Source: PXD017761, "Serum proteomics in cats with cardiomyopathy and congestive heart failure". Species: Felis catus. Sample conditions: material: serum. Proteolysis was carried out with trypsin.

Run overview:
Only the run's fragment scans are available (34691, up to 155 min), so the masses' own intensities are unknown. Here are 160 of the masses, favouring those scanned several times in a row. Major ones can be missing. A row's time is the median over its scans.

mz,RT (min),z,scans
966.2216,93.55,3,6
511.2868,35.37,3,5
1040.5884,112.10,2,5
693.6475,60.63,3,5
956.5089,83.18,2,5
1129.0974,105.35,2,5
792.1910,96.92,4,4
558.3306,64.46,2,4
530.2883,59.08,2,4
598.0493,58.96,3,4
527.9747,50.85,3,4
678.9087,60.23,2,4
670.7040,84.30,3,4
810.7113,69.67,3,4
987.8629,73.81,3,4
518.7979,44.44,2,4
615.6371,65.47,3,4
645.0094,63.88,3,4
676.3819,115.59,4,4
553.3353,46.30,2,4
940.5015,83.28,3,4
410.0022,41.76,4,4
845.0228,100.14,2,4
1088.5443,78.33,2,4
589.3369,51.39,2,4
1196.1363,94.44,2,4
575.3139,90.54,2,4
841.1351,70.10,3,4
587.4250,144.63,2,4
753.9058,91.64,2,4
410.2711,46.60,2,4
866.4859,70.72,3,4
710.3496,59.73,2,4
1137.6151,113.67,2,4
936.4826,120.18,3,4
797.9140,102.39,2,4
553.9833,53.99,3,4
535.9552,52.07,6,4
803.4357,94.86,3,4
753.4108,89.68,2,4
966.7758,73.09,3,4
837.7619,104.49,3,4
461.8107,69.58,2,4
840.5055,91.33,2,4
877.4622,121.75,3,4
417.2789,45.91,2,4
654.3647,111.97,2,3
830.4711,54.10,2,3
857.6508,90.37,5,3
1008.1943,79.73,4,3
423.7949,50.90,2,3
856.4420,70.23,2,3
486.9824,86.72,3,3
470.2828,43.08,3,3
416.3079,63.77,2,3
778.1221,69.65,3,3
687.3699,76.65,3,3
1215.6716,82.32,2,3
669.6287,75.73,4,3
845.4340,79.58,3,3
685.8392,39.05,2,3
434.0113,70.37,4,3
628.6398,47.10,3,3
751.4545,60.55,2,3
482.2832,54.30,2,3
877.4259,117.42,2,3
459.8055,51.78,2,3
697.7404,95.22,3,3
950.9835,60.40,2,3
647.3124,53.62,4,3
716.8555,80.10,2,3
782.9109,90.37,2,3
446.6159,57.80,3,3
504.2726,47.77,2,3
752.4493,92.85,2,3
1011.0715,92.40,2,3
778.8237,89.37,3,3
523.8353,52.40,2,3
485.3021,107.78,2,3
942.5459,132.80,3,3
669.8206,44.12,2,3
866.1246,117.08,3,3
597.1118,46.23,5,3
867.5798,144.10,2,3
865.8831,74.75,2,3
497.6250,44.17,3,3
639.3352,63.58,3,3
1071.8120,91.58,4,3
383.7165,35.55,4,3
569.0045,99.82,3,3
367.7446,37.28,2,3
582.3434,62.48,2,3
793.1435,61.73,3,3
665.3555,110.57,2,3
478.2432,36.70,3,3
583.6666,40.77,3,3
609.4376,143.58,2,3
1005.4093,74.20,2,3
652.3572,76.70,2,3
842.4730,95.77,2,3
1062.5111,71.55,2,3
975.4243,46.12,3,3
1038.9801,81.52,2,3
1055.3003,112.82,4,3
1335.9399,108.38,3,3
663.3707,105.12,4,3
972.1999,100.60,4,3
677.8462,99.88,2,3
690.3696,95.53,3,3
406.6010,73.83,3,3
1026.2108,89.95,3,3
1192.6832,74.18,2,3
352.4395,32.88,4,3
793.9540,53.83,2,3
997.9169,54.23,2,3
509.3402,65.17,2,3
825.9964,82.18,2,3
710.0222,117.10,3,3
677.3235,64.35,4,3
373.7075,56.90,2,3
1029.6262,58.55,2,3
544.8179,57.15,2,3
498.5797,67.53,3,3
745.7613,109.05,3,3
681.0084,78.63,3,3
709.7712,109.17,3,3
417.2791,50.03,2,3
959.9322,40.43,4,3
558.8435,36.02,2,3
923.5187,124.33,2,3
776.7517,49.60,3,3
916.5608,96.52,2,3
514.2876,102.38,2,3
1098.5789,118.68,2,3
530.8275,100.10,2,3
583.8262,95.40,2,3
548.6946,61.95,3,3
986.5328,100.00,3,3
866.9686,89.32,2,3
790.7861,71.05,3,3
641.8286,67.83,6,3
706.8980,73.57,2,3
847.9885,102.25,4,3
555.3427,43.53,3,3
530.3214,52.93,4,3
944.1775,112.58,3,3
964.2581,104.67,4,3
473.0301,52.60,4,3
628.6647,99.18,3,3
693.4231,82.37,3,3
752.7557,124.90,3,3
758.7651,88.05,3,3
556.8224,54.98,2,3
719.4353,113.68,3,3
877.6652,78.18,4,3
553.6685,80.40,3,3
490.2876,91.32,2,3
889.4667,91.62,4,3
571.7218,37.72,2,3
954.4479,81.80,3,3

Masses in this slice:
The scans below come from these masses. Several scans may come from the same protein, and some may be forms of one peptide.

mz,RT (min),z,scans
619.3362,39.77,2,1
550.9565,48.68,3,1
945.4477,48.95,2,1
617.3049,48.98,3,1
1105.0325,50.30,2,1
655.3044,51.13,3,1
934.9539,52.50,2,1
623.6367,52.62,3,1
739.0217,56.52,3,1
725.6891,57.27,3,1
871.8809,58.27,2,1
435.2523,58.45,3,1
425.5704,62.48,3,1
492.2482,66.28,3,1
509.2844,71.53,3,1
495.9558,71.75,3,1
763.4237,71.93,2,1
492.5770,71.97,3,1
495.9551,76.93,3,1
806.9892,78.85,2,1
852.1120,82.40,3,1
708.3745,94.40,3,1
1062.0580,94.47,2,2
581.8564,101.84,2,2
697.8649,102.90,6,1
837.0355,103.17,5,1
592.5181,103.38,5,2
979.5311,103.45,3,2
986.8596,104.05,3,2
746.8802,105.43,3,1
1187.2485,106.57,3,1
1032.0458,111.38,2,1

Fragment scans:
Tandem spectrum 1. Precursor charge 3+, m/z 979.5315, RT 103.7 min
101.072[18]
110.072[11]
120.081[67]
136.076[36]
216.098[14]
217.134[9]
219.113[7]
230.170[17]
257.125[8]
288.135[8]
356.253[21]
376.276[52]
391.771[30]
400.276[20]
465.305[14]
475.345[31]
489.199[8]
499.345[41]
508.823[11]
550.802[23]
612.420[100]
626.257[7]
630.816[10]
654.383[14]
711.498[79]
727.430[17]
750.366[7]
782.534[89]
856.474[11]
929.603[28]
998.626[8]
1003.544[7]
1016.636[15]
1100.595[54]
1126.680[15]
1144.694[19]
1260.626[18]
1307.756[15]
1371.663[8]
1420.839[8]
Interpretation: (+229.16)-GLVLVAFSQYLQQC(+57.02)PFEDHVK(+229.16), 99%
From: Albumin (ALB, P49064)
Fragment annotation: b6 782.534; b5 711.498; F immonium 120.081; y7 1100.595; y1 376.276; b3 499.345; Y immonium 136.076; y2 475.345; b7 929.603; y7++ 550.802; b2 400.276; b9 1144.694; Q immonium 101.072; y8 1260.626; whole tag 230.170; y4 727.430; b8 1016.636; b10 1307.756; b9-H2O 1126.680; internal-SQ 216.098; y5 856.474; H immonium 110.072; y8++ 630.816; b11 1420.839; internal-QQ 257.125; b8-H2O 998.626; internal-PFED 489.199; y9-NH3 1371.663; internal-PFEDH 626.257; internal-AF 219.113; y6 1003.544; y10-NH3++ 750.366

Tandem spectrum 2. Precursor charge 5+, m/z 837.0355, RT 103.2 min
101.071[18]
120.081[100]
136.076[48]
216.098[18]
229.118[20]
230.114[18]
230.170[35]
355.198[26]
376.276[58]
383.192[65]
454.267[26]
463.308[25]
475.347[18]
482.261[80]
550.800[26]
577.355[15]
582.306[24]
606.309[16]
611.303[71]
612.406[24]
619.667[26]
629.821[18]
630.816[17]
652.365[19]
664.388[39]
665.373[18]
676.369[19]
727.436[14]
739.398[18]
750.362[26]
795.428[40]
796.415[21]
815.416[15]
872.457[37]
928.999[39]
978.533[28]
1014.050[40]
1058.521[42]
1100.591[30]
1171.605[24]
Against scan 1, the neutral mass is about 1244.57 Da heavier. The peaks in common include that scan's y1, y2, y4, y7, y7++ and y8++.
Interpretation: (+229.16)-FNDLGEEHFRGLVLVAFSQYLQQC(+57.02)PFEDHVK(+229.16), 90%
From: Albumin (ALB, P49064)
Fragment annotation: F immonium 120.081; y1 376.276; Y immonium 136.076; b16++ 1014.050; b14++ 928.999; b13++ 872.457; whole tag 230.170; y7 1100.591; b15++ 978.533; y10-NH3++ 750.362; b14+++ 619.667; y7++ 550.800; y3 612.406; internal-DL 229.118; b16+++ 676.369; internal-SQ 216.098; Q immonium 101.071; y2 475.347; y8++ 630.816; b3 606.309; y11++ 815.416; y4 727.436
Probable co-eluting peptide: (+229.16)-FFQSFGDLSSADAIMSNSK(+229.16) (3+), giving y2 463.308; y3 577.355; b3 652.365; b4 739.398; y5 795.428; b7 1058.521; b8 1171.605

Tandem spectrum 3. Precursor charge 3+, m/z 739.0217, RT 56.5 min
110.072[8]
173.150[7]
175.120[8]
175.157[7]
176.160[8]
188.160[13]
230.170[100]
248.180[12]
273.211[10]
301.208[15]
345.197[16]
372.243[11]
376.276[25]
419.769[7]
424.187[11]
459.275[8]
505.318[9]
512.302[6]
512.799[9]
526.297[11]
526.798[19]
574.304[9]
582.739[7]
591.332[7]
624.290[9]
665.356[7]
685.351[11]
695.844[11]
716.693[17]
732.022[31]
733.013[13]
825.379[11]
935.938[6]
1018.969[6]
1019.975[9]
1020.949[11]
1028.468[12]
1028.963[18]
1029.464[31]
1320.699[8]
Interpretation: unknown

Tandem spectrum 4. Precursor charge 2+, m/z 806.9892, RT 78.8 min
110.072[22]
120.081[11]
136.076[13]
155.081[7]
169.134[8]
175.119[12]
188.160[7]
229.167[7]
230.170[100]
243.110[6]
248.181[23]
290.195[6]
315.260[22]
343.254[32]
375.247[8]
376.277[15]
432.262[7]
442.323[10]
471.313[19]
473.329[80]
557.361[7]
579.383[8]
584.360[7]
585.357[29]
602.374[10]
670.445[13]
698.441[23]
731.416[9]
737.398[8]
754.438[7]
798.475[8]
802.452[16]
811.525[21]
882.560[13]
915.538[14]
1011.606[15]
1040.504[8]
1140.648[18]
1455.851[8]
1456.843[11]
Interpretation: (+229.16)-IQNILAEEPK(+229.16), 99%
From: Paraoxonase (PON1, A0ABI7WBS0)
Fragment annotation: whole tag 230.170; y2 473.329; b1 343.254; b3 585.357; b4 698.441; a1 315.260; b5 811.525; b2 471.313; b8 1140.648; y5 802.452; y1 376.277; b7 1011.606; y6 915.538; a4 670.445; b6 882.560; y3 602.374; y4 731.416; parent-NH3++ 798.475; a3 557.361; y3-H2O 584.360; internal-QN 243.110

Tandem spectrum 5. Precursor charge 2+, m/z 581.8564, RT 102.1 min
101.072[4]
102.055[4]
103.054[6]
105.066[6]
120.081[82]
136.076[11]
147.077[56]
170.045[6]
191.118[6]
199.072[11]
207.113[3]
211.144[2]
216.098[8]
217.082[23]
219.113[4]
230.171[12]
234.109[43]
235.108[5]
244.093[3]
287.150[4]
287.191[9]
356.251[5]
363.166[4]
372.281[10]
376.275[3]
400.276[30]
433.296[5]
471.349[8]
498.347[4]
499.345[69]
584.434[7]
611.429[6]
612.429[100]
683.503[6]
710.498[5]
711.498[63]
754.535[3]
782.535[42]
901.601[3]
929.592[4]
Against scan 1, this peptide measures about 1773.87 Da lighter. Recurring here: scan 1's b2, b3, b5 and b6.
Interpretation: (+229.16)-GLVLVAFSQ, 99%
From: Albumin (ALB, P49064)
Fragment annotation: b4 612.429; F immonium 120.081; b3 499.345; b5 711.498; y1 147.077; y2 234.109; b6 782.535; b2 400.276; y2-NH3 217.082; whole tag 230.171; a2 372.281; b1 287.191; a3 471.349; y2-H2O 216.098; a4 584.434; a5 683.503; internal-AF-CO 191.118; internal-FS 235.108; Q immonium 101.072; internal-AF 219.113; y3-H2O 363.166; internal-FS-CO 207.113; a6 754.535

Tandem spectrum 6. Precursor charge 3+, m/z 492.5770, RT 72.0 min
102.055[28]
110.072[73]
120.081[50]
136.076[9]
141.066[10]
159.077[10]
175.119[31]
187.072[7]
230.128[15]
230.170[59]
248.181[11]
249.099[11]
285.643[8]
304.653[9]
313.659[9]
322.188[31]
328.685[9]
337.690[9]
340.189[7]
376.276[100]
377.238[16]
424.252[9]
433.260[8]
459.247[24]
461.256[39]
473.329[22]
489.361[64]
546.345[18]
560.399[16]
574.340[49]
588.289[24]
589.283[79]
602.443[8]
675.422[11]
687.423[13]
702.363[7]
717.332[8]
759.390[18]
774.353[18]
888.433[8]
Interpretation: (+229.16)-FN(-17.03)DLGEEHFR, 75% / another sequence or form, 25%
From: Albumin (ALB, P49064), if the peptide is right
Fragment annotation: b3 589.283; H immonium 110.072; whole tag 230.170; F immonium 120.081; y2 322.188; y1 175.119; E immonium 102.055; y3 459.247; y4 588.289; y6 774.353; b5 759.390; b1 377.238; y3++ 230.128; internal-GE-CO 159.077; b6 888.433; y4-H2O++ 285.643; y5 717.332; internal-GE 187.072; b4 702.363

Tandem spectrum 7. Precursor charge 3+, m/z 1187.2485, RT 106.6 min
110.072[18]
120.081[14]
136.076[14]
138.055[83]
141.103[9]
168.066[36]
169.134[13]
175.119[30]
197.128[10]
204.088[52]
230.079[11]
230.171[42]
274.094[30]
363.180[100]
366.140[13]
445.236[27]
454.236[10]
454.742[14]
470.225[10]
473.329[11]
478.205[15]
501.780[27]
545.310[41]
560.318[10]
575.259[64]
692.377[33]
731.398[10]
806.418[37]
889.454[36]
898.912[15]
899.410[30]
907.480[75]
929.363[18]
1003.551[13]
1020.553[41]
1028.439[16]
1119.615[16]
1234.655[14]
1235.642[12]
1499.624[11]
Interpretation: (+229.16)-SLDFNTLVDNISVDPVTGDLWVGC(+57.02)HPN(+0.98)GMR via the M+1 peak, 90%
From: Paraoxonase (PON1, A0ABI7WBS0)
Fragment annotation: y3 363.180; b6 907.480; y5 575.259; whole tag 230.171; b3 545.310; b7 1020.553; b5 806.418; b6-H2O 889.454; b4 692.377; y1 175.119; y16++ isotope 899.410; H immonium 110.072; y8 929.363; y9 1028.439; b8 1119.615; y16++ 898.912; y4 478.205; b9 1234.655; F immonium 120.081; internal-PV-CO 169.134; y13 1499.624; internal-DN 230.079; internal-PV 197.128; internal-PVTGD 470.225

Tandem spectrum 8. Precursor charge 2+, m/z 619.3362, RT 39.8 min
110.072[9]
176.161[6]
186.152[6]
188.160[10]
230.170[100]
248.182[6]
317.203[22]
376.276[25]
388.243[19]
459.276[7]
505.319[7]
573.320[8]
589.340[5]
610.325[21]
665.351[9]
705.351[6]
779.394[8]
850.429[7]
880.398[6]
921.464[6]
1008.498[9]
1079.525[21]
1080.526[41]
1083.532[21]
Interpretation: (+229.16)-SAANC(+57.02)EK(+229.16), 99%
From: Albumin (ALB, P49064)
Fragment annotation: whole tag 230.170; y1 376.276; b1 317.203; parent-H2O++ 610.325; b2 388.243; y3 665.351; b4 573.320; y4 779.394; y2 505.319; b3 459.276; y5 850.429; y6 921.464

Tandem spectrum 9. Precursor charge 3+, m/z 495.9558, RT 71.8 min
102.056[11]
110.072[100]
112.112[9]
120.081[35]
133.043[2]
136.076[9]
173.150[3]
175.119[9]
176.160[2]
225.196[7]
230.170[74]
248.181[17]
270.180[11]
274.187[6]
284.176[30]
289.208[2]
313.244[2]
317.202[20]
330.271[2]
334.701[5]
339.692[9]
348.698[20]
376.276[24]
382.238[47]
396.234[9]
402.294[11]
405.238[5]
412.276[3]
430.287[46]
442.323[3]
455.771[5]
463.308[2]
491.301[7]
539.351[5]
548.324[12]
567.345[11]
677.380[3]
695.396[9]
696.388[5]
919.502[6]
Interpretation: unknown

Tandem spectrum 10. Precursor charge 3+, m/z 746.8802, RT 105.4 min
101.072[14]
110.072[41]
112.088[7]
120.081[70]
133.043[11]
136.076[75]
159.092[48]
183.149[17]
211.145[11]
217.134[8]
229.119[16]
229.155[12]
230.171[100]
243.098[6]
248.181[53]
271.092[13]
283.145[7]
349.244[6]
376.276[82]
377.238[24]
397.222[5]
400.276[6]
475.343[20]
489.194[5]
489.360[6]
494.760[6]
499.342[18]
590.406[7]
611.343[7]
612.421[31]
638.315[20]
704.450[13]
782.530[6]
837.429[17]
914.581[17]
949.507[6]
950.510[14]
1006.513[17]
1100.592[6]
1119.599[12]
Interpretation: none found

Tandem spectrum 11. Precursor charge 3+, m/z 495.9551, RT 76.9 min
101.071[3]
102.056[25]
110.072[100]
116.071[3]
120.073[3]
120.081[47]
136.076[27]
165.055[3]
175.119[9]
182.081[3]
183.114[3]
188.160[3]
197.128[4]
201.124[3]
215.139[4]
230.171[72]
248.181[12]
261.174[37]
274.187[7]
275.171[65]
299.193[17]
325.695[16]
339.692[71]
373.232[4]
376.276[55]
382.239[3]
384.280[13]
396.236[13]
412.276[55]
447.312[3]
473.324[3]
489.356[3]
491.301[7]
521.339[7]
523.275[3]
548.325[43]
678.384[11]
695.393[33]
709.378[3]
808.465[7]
Interpretation: (+229.16)-S(-18.01)LHELFGDK(+229.16), 90%
From: a variant or close relative of Albumin (ALB, P49064)
Fragment annotation: H immonium 110.072; whole tag 230.171; b4++ 339.692; b3++ 275.171; y1 376.276; b2 412.276; F immonium 120.081; y3 548.325; y4 695.393; E immonium 102.056; b1 299.193; b5++ 396.236; a2 384.280; b4 678.384; y2 491.301; a3 521.339

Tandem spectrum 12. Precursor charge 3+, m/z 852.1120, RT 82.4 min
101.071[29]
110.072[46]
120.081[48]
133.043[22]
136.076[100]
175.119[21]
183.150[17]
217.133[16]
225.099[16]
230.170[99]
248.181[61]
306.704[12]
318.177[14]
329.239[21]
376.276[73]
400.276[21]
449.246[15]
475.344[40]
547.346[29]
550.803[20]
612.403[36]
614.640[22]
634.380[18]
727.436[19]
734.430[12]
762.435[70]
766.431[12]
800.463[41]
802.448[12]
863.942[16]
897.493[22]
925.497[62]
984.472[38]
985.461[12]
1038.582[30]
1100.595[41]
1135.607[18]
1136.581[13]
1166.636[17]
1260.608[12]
Compared with scan 1, this peptide measures about 382.26 Da lighter. The peaks in common include scan 1's y1, y2, y4, y7 and y7++. Moved by the same mass: that scan's b5 to 329.239 (b1 here), b6 to 400.276 (b2 here), b7 to 547.346 (b3 here), b8 to 634.380 (b4 here), b9 to 762.435 (b5 here).
Interpretation: (+229.16)-VAFSQYLQQC(+57.02)PFEDHVK(+229.16), 99%
From: Albumin (ALB, P49064)
Fragment annotation: Y immonium 136.076; whole tag 230.170; y1 376.276; b5 762.435; b6 925.497; F immonium 120.081; H immonium 110.072; y7 1100.595; y2 475.344; y3 612.403; b7 1038.582; Q immonium 101.071; b3 547.346; C(cam) immonium 133.043; b1 329.239; b2 400.276; y7++ 550.803; y4 727.436; b4 634.380; b8 1166.636; y3++ 306.704

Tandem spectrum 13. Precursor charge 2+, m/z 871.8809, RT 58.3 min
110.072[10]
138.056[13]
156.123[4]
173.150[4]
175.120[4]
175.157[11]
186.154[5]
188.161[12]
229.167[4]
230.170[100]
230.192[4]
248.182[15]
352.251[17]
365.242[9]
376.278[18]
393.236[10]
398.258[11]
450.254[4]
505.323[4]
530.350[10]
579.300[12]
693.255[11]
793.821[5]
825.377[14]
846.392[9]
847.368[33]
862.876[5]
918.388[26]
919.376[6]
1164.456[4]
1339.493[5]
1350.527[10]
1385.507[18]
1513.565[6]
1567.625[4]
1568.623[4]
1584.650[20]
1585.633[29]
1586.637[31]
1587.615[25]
Interpretation: (+229.16)-YGEMADC(+57.02)C(+57.02)EK(+229.16) + a sodium ion in place of a proton (+21.982 Da) (site open), 90%
From: Albumin (ALB, P49064)
Fragment annotation: whole tag 230.170; b6 918.388; y1 376.278; y4 825.377; b3 579.300; b1 393.236; y9 1350.527; a1 365.242; parent-H2O++ 862.876; y2 505.323; b2 450.254; y7 1164.456

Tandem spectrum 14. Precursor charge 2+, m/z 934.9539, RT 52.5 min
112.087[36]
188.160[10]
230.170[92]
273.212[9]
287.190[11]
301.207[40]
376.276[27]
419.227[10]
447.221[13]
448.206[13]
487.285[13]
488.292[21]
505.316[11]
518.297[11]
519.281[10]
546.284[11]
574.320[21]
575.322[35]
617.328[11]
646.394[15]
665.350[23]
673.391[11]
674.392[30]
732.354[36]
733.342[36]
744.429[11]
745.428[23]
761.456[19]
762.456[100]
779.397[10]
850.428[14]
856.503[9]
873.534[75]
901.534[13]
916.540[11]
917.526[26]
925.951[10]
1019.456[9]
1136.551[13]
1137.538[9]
Against scan 8, this peptide measures about 631.24 Da heavier. Shared peaks include that scan's y1, y2, y3, y4 and y5. Moved by the same mass: that scan's b2 to 1019.456 (b8 here).
Interpretation: (+229.16)-GC(+57.02)VADQ(+0.98)SAANC(+57.02)EK(+229.16), 60% / (+229.16)-GC(+57.02)VADQSAANC(+57.02)EK(+229.16) via the M+1 peak, 35%
The 1 Da shift has two readings: isotope or deamidation.
From: Albumin (ALB, P49064)
Fragment annotation, assuming the first: whole tag 230.170; b5 732.354; y1 376.276; y3 665.350; y2-NH3 488.292; y5 850.428; b2 447.221; a3 518.297; y2 505.316; b1 287.190; b3 546.284; b4 617.328; parent-H2O++ 925.951; y4 779.397; a2 419.227; y8 1137.538; b8 1019.456

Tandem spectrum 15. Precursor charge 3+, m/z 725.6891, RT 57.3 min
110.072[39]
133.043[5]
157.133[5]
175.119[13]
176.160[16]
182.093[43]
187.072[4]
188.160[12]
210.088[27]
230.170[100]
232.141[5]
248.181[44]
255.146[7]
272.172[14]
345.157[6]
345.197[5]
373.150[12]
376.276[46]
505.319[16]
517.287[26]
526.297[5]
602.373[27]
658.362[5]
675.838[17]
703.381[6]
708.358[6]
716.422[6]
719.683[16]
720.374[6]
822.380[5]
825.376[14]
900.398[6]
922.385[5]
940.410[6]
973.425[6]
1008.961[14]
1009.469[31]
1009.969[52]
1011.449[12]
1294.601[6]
Against scan 13, the neutral mass is about 432.30 Da heavier. The peaks in common include that scan's y1, y2 and y4.
Interpretation: (+229.16)-DK(+229.16)YGE(-18.01)MADC(+57.02)C(+57.02)EK(+229.16), 75% / another sequence or form, 25%
From: Albumin (ALB, P49064), if the peptide is right
Fragment annotation: whole tag 230.170; y1 376.276; b5++ 517.287; b8++ 675.838; parent-H2O+++ 719.683; y2 505.319; y4 825.376; y6 1011.449; y5 940.410; b11++ 900.398; C(cam) immonium 133.043; b1 345.197; y5-H2O 922.385

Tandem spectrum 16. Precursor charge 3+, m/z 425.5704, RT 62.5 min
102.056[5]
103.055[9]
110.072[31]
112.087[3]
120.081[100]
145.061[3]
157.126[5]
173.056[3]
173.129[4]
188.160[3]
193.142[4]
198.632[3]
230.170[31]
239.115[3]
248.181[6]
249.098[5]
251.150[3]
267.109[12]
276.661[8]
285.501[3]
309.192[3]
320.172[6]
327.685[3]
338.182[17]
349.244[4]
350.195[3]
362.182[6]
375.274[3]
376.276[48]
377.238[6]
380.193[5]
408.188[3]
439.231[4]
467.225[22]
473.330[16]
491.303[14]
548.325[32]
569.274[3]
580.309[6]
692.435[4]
Against scan 11, this peptide measures about 211.15 Da lighter. The peaks in common include that scan's y1, y2 and y3. Moved by the same mass: that scan's b4 to 467.225.
Interpretation: SLHELFGDK(+229.16), 99%
From: a variant or close relative of Albumin (ALB, P49064)
Fragment annotation: F immonium 120.081; y1 376.276; y3 548.325; whole tag 230.170; H immonium 110.072; b4 467.225; b3 338.182; y2 491.303; internal-HE 267.109; b3-H2O 320.172; b5 580.309; internal-LHE-H2O 362.182; E immonium 102.056; internal-HE-H2O 249.098; internal-LHE 380.193; a2 173.129; a4 439.231; internal-GD-CO 145.061; internal-HE-CO 239.115; internal-GD 173.056; internal-LH 251.150

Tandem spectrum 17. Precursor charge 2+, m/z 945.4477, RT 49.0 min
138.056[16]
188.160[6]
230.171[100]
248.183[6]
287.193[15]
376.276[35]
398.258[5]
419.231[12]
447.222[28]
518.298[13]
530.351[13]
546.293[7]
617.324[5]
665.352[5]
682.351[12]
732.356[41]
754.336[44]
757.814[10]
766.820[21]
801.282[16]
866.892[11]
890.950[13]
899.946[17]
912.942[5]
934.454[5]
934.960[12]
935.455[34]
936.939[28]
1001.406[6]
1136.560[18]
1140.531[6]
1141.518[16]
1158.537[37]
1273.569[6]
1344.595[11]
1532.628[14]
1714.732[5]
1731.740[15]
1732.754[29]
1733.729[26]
Interpretation: (+229.16)-GC(+57.02)VADQSAANC(+57.02)EK(+229.16) with a sodium ion in place of a proton (+21.982 Da) (unlocalised), 90%
From: Albumin (ALB, P49064)
Fragment annotation: whole tag 230.171; b5 754.336; y1 376.276; parent-NH3++ 936.939; b2 447.222; y8 1136.560; b1 287.193; a3 518.298; a2 419.231; y10 1344.595; b3 546.293; y9 1273.569; y3 665.352; b4 617.324

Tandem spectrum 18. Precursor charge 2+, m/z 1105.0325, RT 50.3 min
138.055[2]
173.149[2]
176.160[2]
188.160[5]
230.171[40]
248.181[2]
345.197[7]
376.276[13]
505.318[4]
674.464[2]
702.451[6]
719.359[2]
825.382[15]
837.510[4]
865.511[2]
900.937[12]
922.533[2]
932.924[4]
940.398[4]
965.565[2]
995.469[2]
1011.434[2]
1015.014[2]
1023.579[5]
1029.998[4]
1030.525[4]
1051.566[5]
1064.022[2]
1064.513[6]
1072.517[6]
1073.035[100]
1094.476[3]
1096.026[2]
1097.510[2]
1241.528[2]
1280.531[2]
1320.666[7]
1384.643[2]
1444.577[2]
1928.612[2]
Compared with scan 13, this peptide measures about 466.30 Da heavier. Shared peaks include scan 13's y1, y2 and y4.
Interpretation: (+229.16)-DK(+229.16)YGEM(+15.99)ADC(+57.02)C(+57.02)EK(+229.16), 99%
From: Albumin (ALB, P49064)
Fragment annotation: whole tag 230.171; y4 825.382; y1 376.276; b1 345.197; b8-CH4SO 1320.666; b2 702.451; b5 1051.566; a5 1023.579; y2 505.318; y5 940.398; a3 837.510; y11++ 932.924; y7-CH4SO 1094.476; b3 865.511; parent-H2O++ 1096.026; y9-CH4SO 1280.531; b4 922.533; a2 674.464; y6 1011.434

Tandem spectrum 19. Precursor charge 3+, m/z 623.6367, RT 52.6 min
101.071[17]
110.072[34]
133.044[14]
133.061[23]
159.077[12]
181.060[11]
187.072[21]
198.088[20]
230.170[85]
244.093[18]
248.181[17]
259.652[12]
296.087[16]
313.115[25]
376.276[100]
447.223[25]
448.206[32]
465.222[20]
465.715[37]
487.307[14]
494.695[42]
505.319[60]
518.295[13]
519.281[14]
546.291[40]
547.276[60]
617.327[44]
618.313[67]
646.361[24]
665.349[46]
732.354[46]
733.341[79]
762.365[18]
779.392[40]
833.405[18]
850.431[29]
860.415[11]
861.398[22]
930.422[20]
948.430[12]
Compared with scan 17, the neutral mass is about 20.99 Da lighter. Shared peaks include that scan's b2, b3, b4, y1 and y3.
Interpretation: (+229.16)-GC(+57.02)VADQ(+0.98)SAANC(+57.02)EK(+229.16), 90%
From: Albumin (ALB, P49064)
Fragment annotation: y1 376.276; whole tag 230.170; y2 505.319; b5 732.354; y3 665.349; b4 617.327; y4 779.392; b3 546.291; y5 850.431; b2 447.223; b6 861.398; internal-AD 187.072; b7-H2O 930.422; y4-NH3 762.365; y5-NH3 833.405; C(cam) immonium 133.044; y2-H2O 487.307; a3 518.295; b7 948.430; internal-SA 159.077

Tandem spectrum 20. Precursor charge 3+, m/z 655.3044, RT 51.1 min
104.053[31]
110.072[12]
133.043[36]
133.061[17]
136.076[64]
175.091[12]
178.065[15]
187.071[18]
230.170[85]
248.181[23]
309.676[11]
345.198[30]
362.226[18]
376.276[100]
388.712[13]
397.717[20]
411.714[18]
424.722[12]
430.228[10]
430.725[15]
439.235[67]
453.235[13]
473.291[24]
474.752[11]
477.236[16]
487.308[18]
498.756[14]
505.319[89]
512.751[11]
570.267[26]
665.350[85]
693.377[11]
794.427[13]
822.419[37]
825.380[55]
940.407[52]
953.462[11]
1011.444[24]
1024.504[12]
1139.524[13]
Against scan 18, this peptide measures about 245.16 Da lighter. The peaks in common include that scan's y1, y2, y4, y5 and y6.
Interpretation: DK(+229.16)YGEMADC(+57.02)C(+57.02)EK(+229.16), 99%
From: Albumin (ALB, P49064)
Fragment annotation: y1 376.276; y2 505.319; whole tag 230.170; y3 665.350; Y immonium 136.076; y4 825.380; y5 940.407; b5 822.419; C(cam) immonium 133.043; M immonium 104.053; b8++ 570.267; b2 473.291; y6 1011.444; b5++ 411.714; y2-H2O 487.308; internal-GE 187.071; b6++ 477.236; a5 794.427; b8 1139.524; b7 1024.504; b7++ 512.751; b3-H2O++ 309.676; b6 953.462; b4 693.377

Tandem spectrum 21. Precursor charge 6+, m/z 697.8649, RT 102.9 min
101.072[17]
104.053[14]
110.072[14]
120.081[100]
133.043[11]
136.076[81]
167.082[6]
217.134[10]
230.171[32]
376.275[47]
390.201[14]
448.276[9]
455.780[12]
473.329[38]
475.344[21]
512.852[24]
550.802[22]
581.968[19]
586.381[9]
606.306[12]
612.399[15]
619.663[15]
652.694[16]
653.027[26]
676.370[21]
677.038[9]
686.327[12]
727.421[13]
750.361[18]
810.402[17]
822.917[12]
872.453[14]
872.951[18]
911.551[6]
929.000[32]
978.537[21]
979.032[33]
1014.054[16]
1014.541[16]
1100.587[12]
Interpretation: (+229.16)-FNDLGEEHFRGLVLVAFSQYLQQC(+57.02)PFEDHVK(+229.16) via the M+1 peak, 85% / another sequence or form, 15%
From: Albumin (ALB, P49064)
Fragment annotation: F immonium 120.081; Y immonium 136.076; y1 376.275; b15++ isotope 979.032; b14++ 929.000; whole tag 230.171; b15+++ isotope 653.027; y7++ 550.802; b15++ 978.537; y2 475.344; b16+++ 676.370; b13+++ 581.968; b13++ isotope 872.951; y10-NH3++ 750.361; Q immonium 101.072; b16++ 1014.054; b15+++ 652.694; b14+++ 619.663; y3 612.399; b13++ 872.453; H immonium 110.072; y4 727.421; b12++ 822.917; b3 606.306; y7 1100.587; y9-NH3++ 686.327; C(cam) immonium 133.043

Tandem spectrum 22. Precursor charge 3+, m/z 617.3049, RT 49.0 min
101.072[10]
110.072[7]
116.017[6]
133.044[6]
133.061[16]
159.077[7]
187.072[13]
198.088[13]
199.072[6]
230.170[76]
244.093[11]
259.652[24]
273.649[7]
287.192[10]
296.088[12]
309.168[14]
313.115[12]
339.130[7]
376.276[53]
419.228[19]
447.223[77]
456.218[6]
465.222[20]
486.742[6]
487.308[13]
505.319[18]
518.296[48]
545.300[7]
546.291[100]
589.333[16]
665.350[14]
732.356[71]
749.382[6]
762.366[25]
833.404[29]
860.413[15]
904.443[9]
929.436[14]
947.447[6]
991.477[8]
Compared with scan 19, the neutral mass is about 19.00 Da lighter. Recurring here: scan 19's b2, b3, b5, y1, y2 and y3. Moved by the same mass: that scan's b7 to 929.436.
Interpretation: (+229.16)-GC(+57.02)VADQS(-18.01)AANC(+57.02)EK(+229.16), 90%
From: Albumin (ALB, P49064)
Fragment annotation: b3 546.291; b2 447.223; whole tag 230.170; b5 732.356; y1 376.276; a3 518.296; y5-NH3 833.404; y4-NH3 762.366; a2 419.228; y2 505.319; b6 860.413; y3 665.350; b7 929.436; y2-H2O 487.308; internal-QS(-18.01) 198.088; internal-AD 187.072; internal-DQS(-18.01) 313.115; internal-DQ 244.093; Q immonium 101.072; b1 287.192; y6-NH3 904.443; internal-AD-CO 159.077; y7-H2O++ 486.742; C(cam) immonium 133.044

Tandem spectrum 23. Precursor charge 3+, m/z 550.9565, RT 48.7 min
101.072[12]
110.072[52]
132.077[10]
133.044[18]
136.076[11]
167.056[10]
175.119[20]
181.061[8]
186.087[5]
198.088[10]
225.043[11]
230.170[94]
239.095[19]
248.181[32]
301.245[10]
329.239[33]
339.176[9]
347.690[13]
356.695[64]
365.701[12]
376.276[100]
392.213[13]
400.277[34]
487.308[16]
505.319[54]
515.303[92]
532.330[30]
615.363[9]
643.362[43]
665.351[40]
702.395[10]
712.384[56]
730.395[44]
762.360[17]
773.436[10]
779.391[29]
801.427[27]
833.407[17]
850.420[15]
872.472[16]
Against scan 8, this peptide measures about 413.19 Da heavier. The peaks in common include scan 8's y1, y2, y3 and y4. Shifted by that mass: that scan's b1 to 730.395 (b5 here), b2 to 801.427 (b6 here), b3 to 872.472 (b7 here).
Interpretation: (+229.16)-VADQSAANC(+57.02)EK(+229.16), 99%
From: Albumin (ALB, P49064)
Fragment annotation: y1 376.276; whole tag 230.170; b3 515.303; b5-H2O 712.384; y2 505.319; b5 730.395; b4 643.362; y3 665.351; b2 400.277; b1 329.239; y4 779.391; b6 801.427; C(cam) immonium 133.044; y4-NH3 762.360; y5-NH3 833.407; a3 487.308; b7 872.472; Q immonium 101.072; a5 702.395; a6 773.436; a1 301.245; a4 615.363; internal-AN 186.087

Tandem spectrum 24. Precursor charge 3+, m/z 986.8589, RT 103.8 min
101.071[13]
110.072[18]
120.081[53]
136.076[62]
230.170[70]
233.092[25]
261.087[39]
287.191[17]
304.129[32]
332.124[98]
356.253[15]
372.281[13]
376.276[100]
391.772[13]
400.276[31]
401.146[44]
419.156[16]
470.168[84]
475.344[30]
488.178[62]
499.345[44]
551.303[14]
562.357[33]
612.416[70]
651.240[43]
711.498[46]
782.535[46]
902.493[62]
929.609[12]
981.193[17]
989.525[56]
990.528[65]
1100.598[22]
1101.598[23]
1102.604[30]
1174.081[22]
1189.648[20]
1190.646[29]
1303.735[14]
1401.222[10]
Interpretation: (+229.16)-GLVLVAFSQYLQQC(+57.02)PFEDHVK(+229.16) and a sodium ion in place of a proton (+21.982 Da), position not fixed by the fragments, 40% / another sequence or form, 60%
From: Albumin (ALB, P49064), if the peptide is right
Fragment annotation: y1 376.276; whole tag 230.170; Y immonium 136.076; F immonium 120.081; b6 782.535; b5 711.498; b3 499.345; b2 400.276; y2 475.344; y17++ 1174.081; H immonium 110.072; b1 287.191; Q immonium 101.071; a2 372.281; b7 929.609

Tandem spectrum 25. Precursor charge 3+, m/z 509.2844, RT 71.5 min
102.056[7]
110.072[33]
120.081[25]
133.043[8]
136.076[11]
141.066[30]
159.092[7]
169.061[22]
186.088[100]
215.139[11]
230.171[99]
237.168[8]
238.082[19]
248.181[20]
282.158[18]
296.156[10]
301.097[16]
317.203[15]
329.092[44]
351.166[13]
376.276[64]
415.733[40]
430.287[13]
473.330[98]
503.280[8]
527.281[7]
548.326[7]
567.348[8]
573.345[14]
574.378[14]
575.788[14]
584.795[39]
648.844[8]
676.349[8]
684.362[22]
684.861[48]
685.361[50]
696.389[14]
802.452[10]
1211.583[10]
Interpretation: not identified

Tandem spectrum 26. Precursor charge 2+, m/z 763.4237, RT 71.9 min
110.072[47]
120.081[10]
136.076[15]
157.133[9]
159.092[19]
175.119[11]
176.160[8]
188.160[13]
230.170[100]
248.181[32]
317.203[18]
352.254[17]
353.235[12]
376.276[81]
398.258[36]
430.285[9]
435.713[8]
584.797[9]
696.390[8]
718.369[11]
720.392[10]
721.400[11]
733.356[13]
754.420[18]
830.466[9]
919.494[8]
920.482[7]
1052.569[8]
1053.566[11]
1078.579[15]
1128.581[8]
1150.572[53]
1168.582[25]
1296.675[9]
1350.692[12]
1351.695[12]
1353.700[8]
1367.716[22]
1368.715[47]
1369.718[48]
Interpretation: (+229.16)-SLHELFGDK(+229.16) plus a sodium ion in place of a proton (+21.982 Da), site not determined, 90%
From: a variant or close relative of Albumin (ALB, P49064)
Fragment annotation: whole tag 230.170; y1 376.276; b8 1150.572; H immonium 110.072; parent-H2O++ 754.420; b1 317.203; b4 718.369; F immonium 120.081; b2 430.285

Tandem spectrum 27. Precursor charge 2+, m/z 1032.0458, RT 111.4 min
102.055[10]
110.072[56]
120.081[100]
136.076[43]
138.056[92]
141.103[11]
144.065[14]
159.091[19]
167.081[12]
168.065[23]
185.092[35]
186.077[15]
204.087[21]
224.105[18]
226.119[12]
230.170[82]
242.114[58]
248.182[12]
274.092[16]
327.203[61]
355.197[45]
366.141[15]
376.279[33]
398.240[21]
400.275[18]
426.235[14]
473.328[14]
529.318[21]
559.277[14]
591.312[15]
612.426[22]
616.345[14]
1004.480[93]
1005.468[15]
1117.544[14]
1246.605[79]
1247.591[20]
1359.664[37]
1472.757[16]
Interpretation: (+229.16)-GIESGSEDLEILPSGLAF, 90%
From: Paraoxonase (PON1, A0ABI7WBS0)
Fragment annotation: F immonium 120.081; b8 1004.480; whole tag 230.170; b10 1246.605; internal-PSG 242.114; internal-LPSG 355.197; b11 1359.664; b3 529.318; b2 400.275; internal-PSG-H2O 224.105; b12 1472.757; y6 591.312; internal-PSGLA 426.235; b4 616.345; b9 1117.544; E immonium 102.055

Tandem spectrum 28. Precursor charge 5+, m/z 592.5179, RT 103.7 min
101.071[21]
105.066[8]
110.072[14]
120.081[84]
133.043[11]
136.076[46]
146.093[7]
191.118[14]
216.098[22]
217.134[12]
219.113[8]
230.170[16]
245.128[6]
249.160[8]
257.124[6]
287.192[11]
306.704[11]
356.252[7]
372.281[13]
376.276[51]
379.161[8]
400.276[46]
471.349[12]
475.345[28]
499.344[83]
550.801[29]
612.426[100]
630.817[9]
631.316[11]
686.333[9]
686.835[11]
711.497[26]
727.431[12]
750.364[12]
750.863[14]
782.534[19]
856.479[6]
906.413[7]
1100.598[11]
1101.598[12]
Interpretation: unassigned

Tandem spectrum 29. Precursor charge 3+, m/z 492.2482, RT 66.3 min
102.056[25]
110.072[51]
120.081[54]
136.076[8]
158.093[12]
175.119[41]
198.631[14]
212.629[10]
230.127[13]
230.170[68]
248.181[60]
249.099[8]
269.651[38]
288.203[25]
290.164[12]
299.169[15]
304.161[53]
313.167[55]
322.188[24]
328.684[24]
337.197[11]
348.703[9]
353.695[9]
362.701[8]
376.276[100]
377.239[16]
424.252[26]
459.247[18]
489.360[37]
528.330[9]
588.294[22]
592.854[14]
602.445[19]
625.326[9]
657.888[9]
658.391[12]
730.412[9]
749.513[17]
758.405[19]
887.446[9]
Interpretation: (+229.16)-FND(-18.01)LGEEHFR, 80% / another sequence or form, 20%
From: Albumin (ALB, P49064), if the peptide is right
Fragment annotation: whole tag 230.170; F immonium 120.081; H immonium 110.072; y1 175.119; E immonium 102.056; y2 322.188; b3 588.294; b5 758.405; y3 459.247; b1 377.239; y3++ 230.127; y1-NH3 158.093; b6 887.446; a5 730.412

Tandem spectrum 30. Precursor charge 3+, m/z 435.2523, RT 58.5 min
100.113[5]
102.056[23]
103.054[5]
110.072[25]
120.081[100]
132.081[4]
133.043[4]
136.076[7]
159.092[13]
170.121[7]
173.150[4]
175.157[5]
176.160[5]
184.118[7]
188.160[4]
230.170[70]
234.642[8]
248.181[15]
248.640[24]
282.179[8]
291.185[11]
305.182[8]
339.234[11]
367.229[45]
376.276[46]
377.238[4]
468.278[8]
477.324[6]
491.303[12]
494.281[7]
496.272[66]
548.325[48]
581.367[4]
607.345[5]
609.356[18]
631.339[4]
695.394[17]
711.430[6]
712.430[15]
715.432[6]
Relative to scan 16, this peptide measures about 29.05 Da heavier. Recurring here: that scan's y1, y2 and y3. Shifted by that mass: scan 16's b3 to 367.229 (b1 here), b4 to 496.272 (b2 here), b5 to 609.356 (b3 here).
Interpretation: (+229.16)-HELFGDK(+229.16), 99%
From: a variant or close relative of Albumin (ALB, P49064)
Fragment annotation: F immonium 120.081; whole tag 230.170; b2 496.272; y3 548.325; y1 376.276; b1 367.229; H immonium 110.072; b2++ 248.640; E immonium 102.056; b3 609.356; y4 695.394; y2 491.303; a1 339.234; a2 468.278; b3++ 305.182; b1++ 184.118; a3 581.367

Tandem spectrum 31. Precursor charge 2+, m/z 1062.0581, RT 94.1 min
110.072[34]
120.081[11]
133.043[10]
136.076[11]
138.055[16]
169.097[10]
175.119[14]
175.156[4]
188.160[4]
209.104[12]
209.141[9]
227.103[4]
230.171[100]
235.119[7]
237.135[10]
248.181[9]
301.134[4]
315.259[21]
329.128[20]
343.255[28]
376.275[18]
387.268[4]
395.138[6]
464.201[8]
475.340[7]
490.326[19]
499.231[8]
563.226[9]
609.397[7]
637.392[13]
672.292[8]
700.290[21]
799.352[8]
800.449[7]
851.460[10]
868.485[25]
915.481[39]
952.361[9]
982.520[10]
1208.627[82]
Interpretation: (+229.16)-IFFYDPENPPASEVIR, 99%
From: Paraoxonase (PON1, A0ABI7WBS0)
Fragment annotation: whole tag 230.171; y11 1208.627; b5 915.481; b1 343.255; y8 868.485; a1 315.259; b2 490.326; y1 175.119; b3 637.392; Y immonium 136.076; F immonium 120.081; y8-NH3 851.460; y9 982.520; internal-PA 169.097; b4 800.449; a3 609.397; internal-PE 227.103; y3 387.268

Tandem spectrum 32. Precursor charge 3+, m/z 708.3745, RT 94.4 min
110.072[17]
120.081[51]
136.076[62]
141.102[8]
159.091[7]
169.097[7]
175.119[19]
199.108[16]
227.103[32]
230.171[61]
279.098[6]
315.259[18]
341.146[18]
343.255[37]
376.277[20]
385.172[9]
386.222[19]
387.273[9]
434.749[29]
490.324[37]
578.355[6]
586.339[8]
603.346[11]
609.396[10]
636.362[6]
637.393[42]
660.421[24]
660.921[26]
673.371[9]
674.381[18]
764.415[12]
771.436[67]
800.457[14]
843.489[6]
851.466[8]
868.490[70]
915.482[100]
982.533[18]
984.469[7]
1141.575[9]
The same neutral mass as scan 31, in a different charge state and at about the same time. The peaks in common include that scan's b2, b3, b4, b5, y1, y3, y8 and y9.
Interpretation: (+229.16)-IFFYDPENPPASEVIR, 99%
From: Paraoxonase (PON1, A0ABI7WBS0)
Fragment annotation: b5 915.482; y8 868.490; y7 771.436; Y immonium 136.076; whole tag 230.171; F immonium 120.081; b3 637.393; b1 343.255; b2 490.324; internal-PE 227.103; y8++ 434.749; y7++ 386.222; y1 175.119; internal-PEN 341.146; y9 982.533; y6 674.381; a1 315.259; internal-PE-CO 199.108; b4 800.457; y5 603.346; a3 609.396; y3 387.273; internal-PASE 385.172; b7 1141.575; internal-PA-CO 141.102; y8-NH3 851.466; internal-PA 169.097; internal-YD 279.098

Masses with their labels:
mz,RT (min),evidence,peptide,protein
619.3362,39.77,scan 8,(+229.16)-SAANC(+57.02)EK(+229.16),ALB
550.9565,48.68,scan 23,(+229.16)-VADQSAANC(+57.02)EK(+229.16),ALB
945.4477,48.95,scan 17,"(+229.16)-GC(+57.02)VADQSAANC(+57.02)EK(+229.16) and a sodium ion in place of a proton (+21.982 Da), position not fixed by the fragments",ALB
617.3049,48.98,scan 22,(+229.16)-GC(+57.02)VADQS(-18.01)AANC(+57.02)EK(+229.16),ALB
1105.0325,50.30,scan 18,(+229.16)-DK(+229.16)YGEM(+15.99)ADC(+57.02)C(+57.02)EK(+229.16),ALB
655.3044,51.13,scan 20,DK(+229.16)YGEMADC(+57.02)C(+57.02)EK(+229.16),ALB
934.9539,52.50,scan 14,(+229.16)-GC(+57.02)VADQ(+0.98)SAANC(+57.02)EK(+229.16) (uncertain),ALB
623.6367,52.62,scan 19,(+229.16)-GC(+57.02)VADQ(+0.98)SAANC(+57.02)EK(+229.16),ALB
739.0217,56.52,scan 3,no label,-
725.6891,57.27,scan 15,(+229.16)-DK(+229.16)YGE(-18.01)MADC(+57.02)C(+57.02)EK(+229.16) (uncertain),"ALB, if the peptide is right"
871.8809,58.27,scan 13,(+229.16)-YGEMADC(+57.02)C(+57.02)EK(+229.16) with a sodium ion in place of a proton (+21.982 Da); the site is not settled,ALB
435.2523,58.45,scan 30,(+229.16)-HELFGDK(+229.16),a variant or close relative of ALB
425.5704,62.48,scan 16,SLHELFGDK(+229.16),a variant or close relative of ALB
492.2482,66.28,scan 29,(+229.16)-FND(-18.01)LGEEHFR (uncertain),"ALB, if the peptide is right"
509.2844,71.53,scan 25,no label,-
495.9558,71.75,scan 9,no label,-
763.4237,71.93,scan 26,"(+229.16)-SLHELFGDK(+229.16), carrying a sodium ion in place of a proton (+21.982 Da) at an undetermined site",a variant or close relative of ALB
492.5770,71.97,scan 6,(+229.16)-FN(-17.03)DLGEEHFR (uncertain),"ALB, if the peptide is right"
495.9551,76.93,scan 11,(+229.16)-S(-18.01)LHELFGDK(+229.16),a variant or close relative of ALB
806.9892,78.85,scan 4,(+229.16)-IQNILAEEPK(+229.16),PON1
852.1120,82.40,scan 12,(+229.16)-VAFSQYLQQC(+57.02)PFEDHVK(+229.16),ALB
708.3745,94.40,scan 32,(+229.16)-IFFYDPENPPASEVIR,PON1
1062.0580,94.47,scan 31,(+229.16)-IFFYDPENPPASEVIR,PON1
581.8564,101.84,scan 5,(+229.16)-GLVLVAFSQ,ALB
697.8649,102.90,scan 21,(+229.16)-FNDLGEEHFRGLVLVAFSQYLQQC(+57.02)PFEDHVK(+229.16) via the M+1 peak,ALB
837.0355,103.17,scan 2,(+229.16)-FNDLGEEHFRGLVLVAFSQYLQQC(+57.02)PFEDHVK(+229.16),ALB
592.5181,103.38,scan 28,no label,-
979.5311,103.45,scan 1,(+229.16)-GLVLVAFSQYLQQC(+57.02)PFEDHVK(+229.16),ALB
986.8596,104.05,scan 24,"(+229.16)-GLVLVAFSQYLQQC(+57.02)PFEDHVK(+229.16), carrying a sodium ion in place of a proton (+21.982 Da) at an undetermined site (only a guess)","ALB, if the peptide is right"
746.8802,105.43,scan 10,no label,-
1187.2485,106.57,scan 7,(+229.16)-SLDFNTLVDNISVDPVTGDLWVGC(+57.02)HPN(+0.98)GMR via the M+1 peak,PON1
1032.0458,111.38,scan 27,(+229.16)-GIESGSEDLEILPSGLAF,PON1

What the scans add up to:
- Scans 1, 2, 5, 8, 11, 12, 13, 14, 16, 17, 18, 19, 20, 21, 22, 23, 26 and 30: 11 peptides of Albumin (ALB, P49064) or of its close relatives. Scans 6, 15, 24 and 29 may belong here too.
- Scans 4, 7, 27, 31 and 32: 4 peptides of Paraoxonase (PON1, A0ABI7WBS0). These scans cover residues 47-64 and 261-316 of its 333 residues.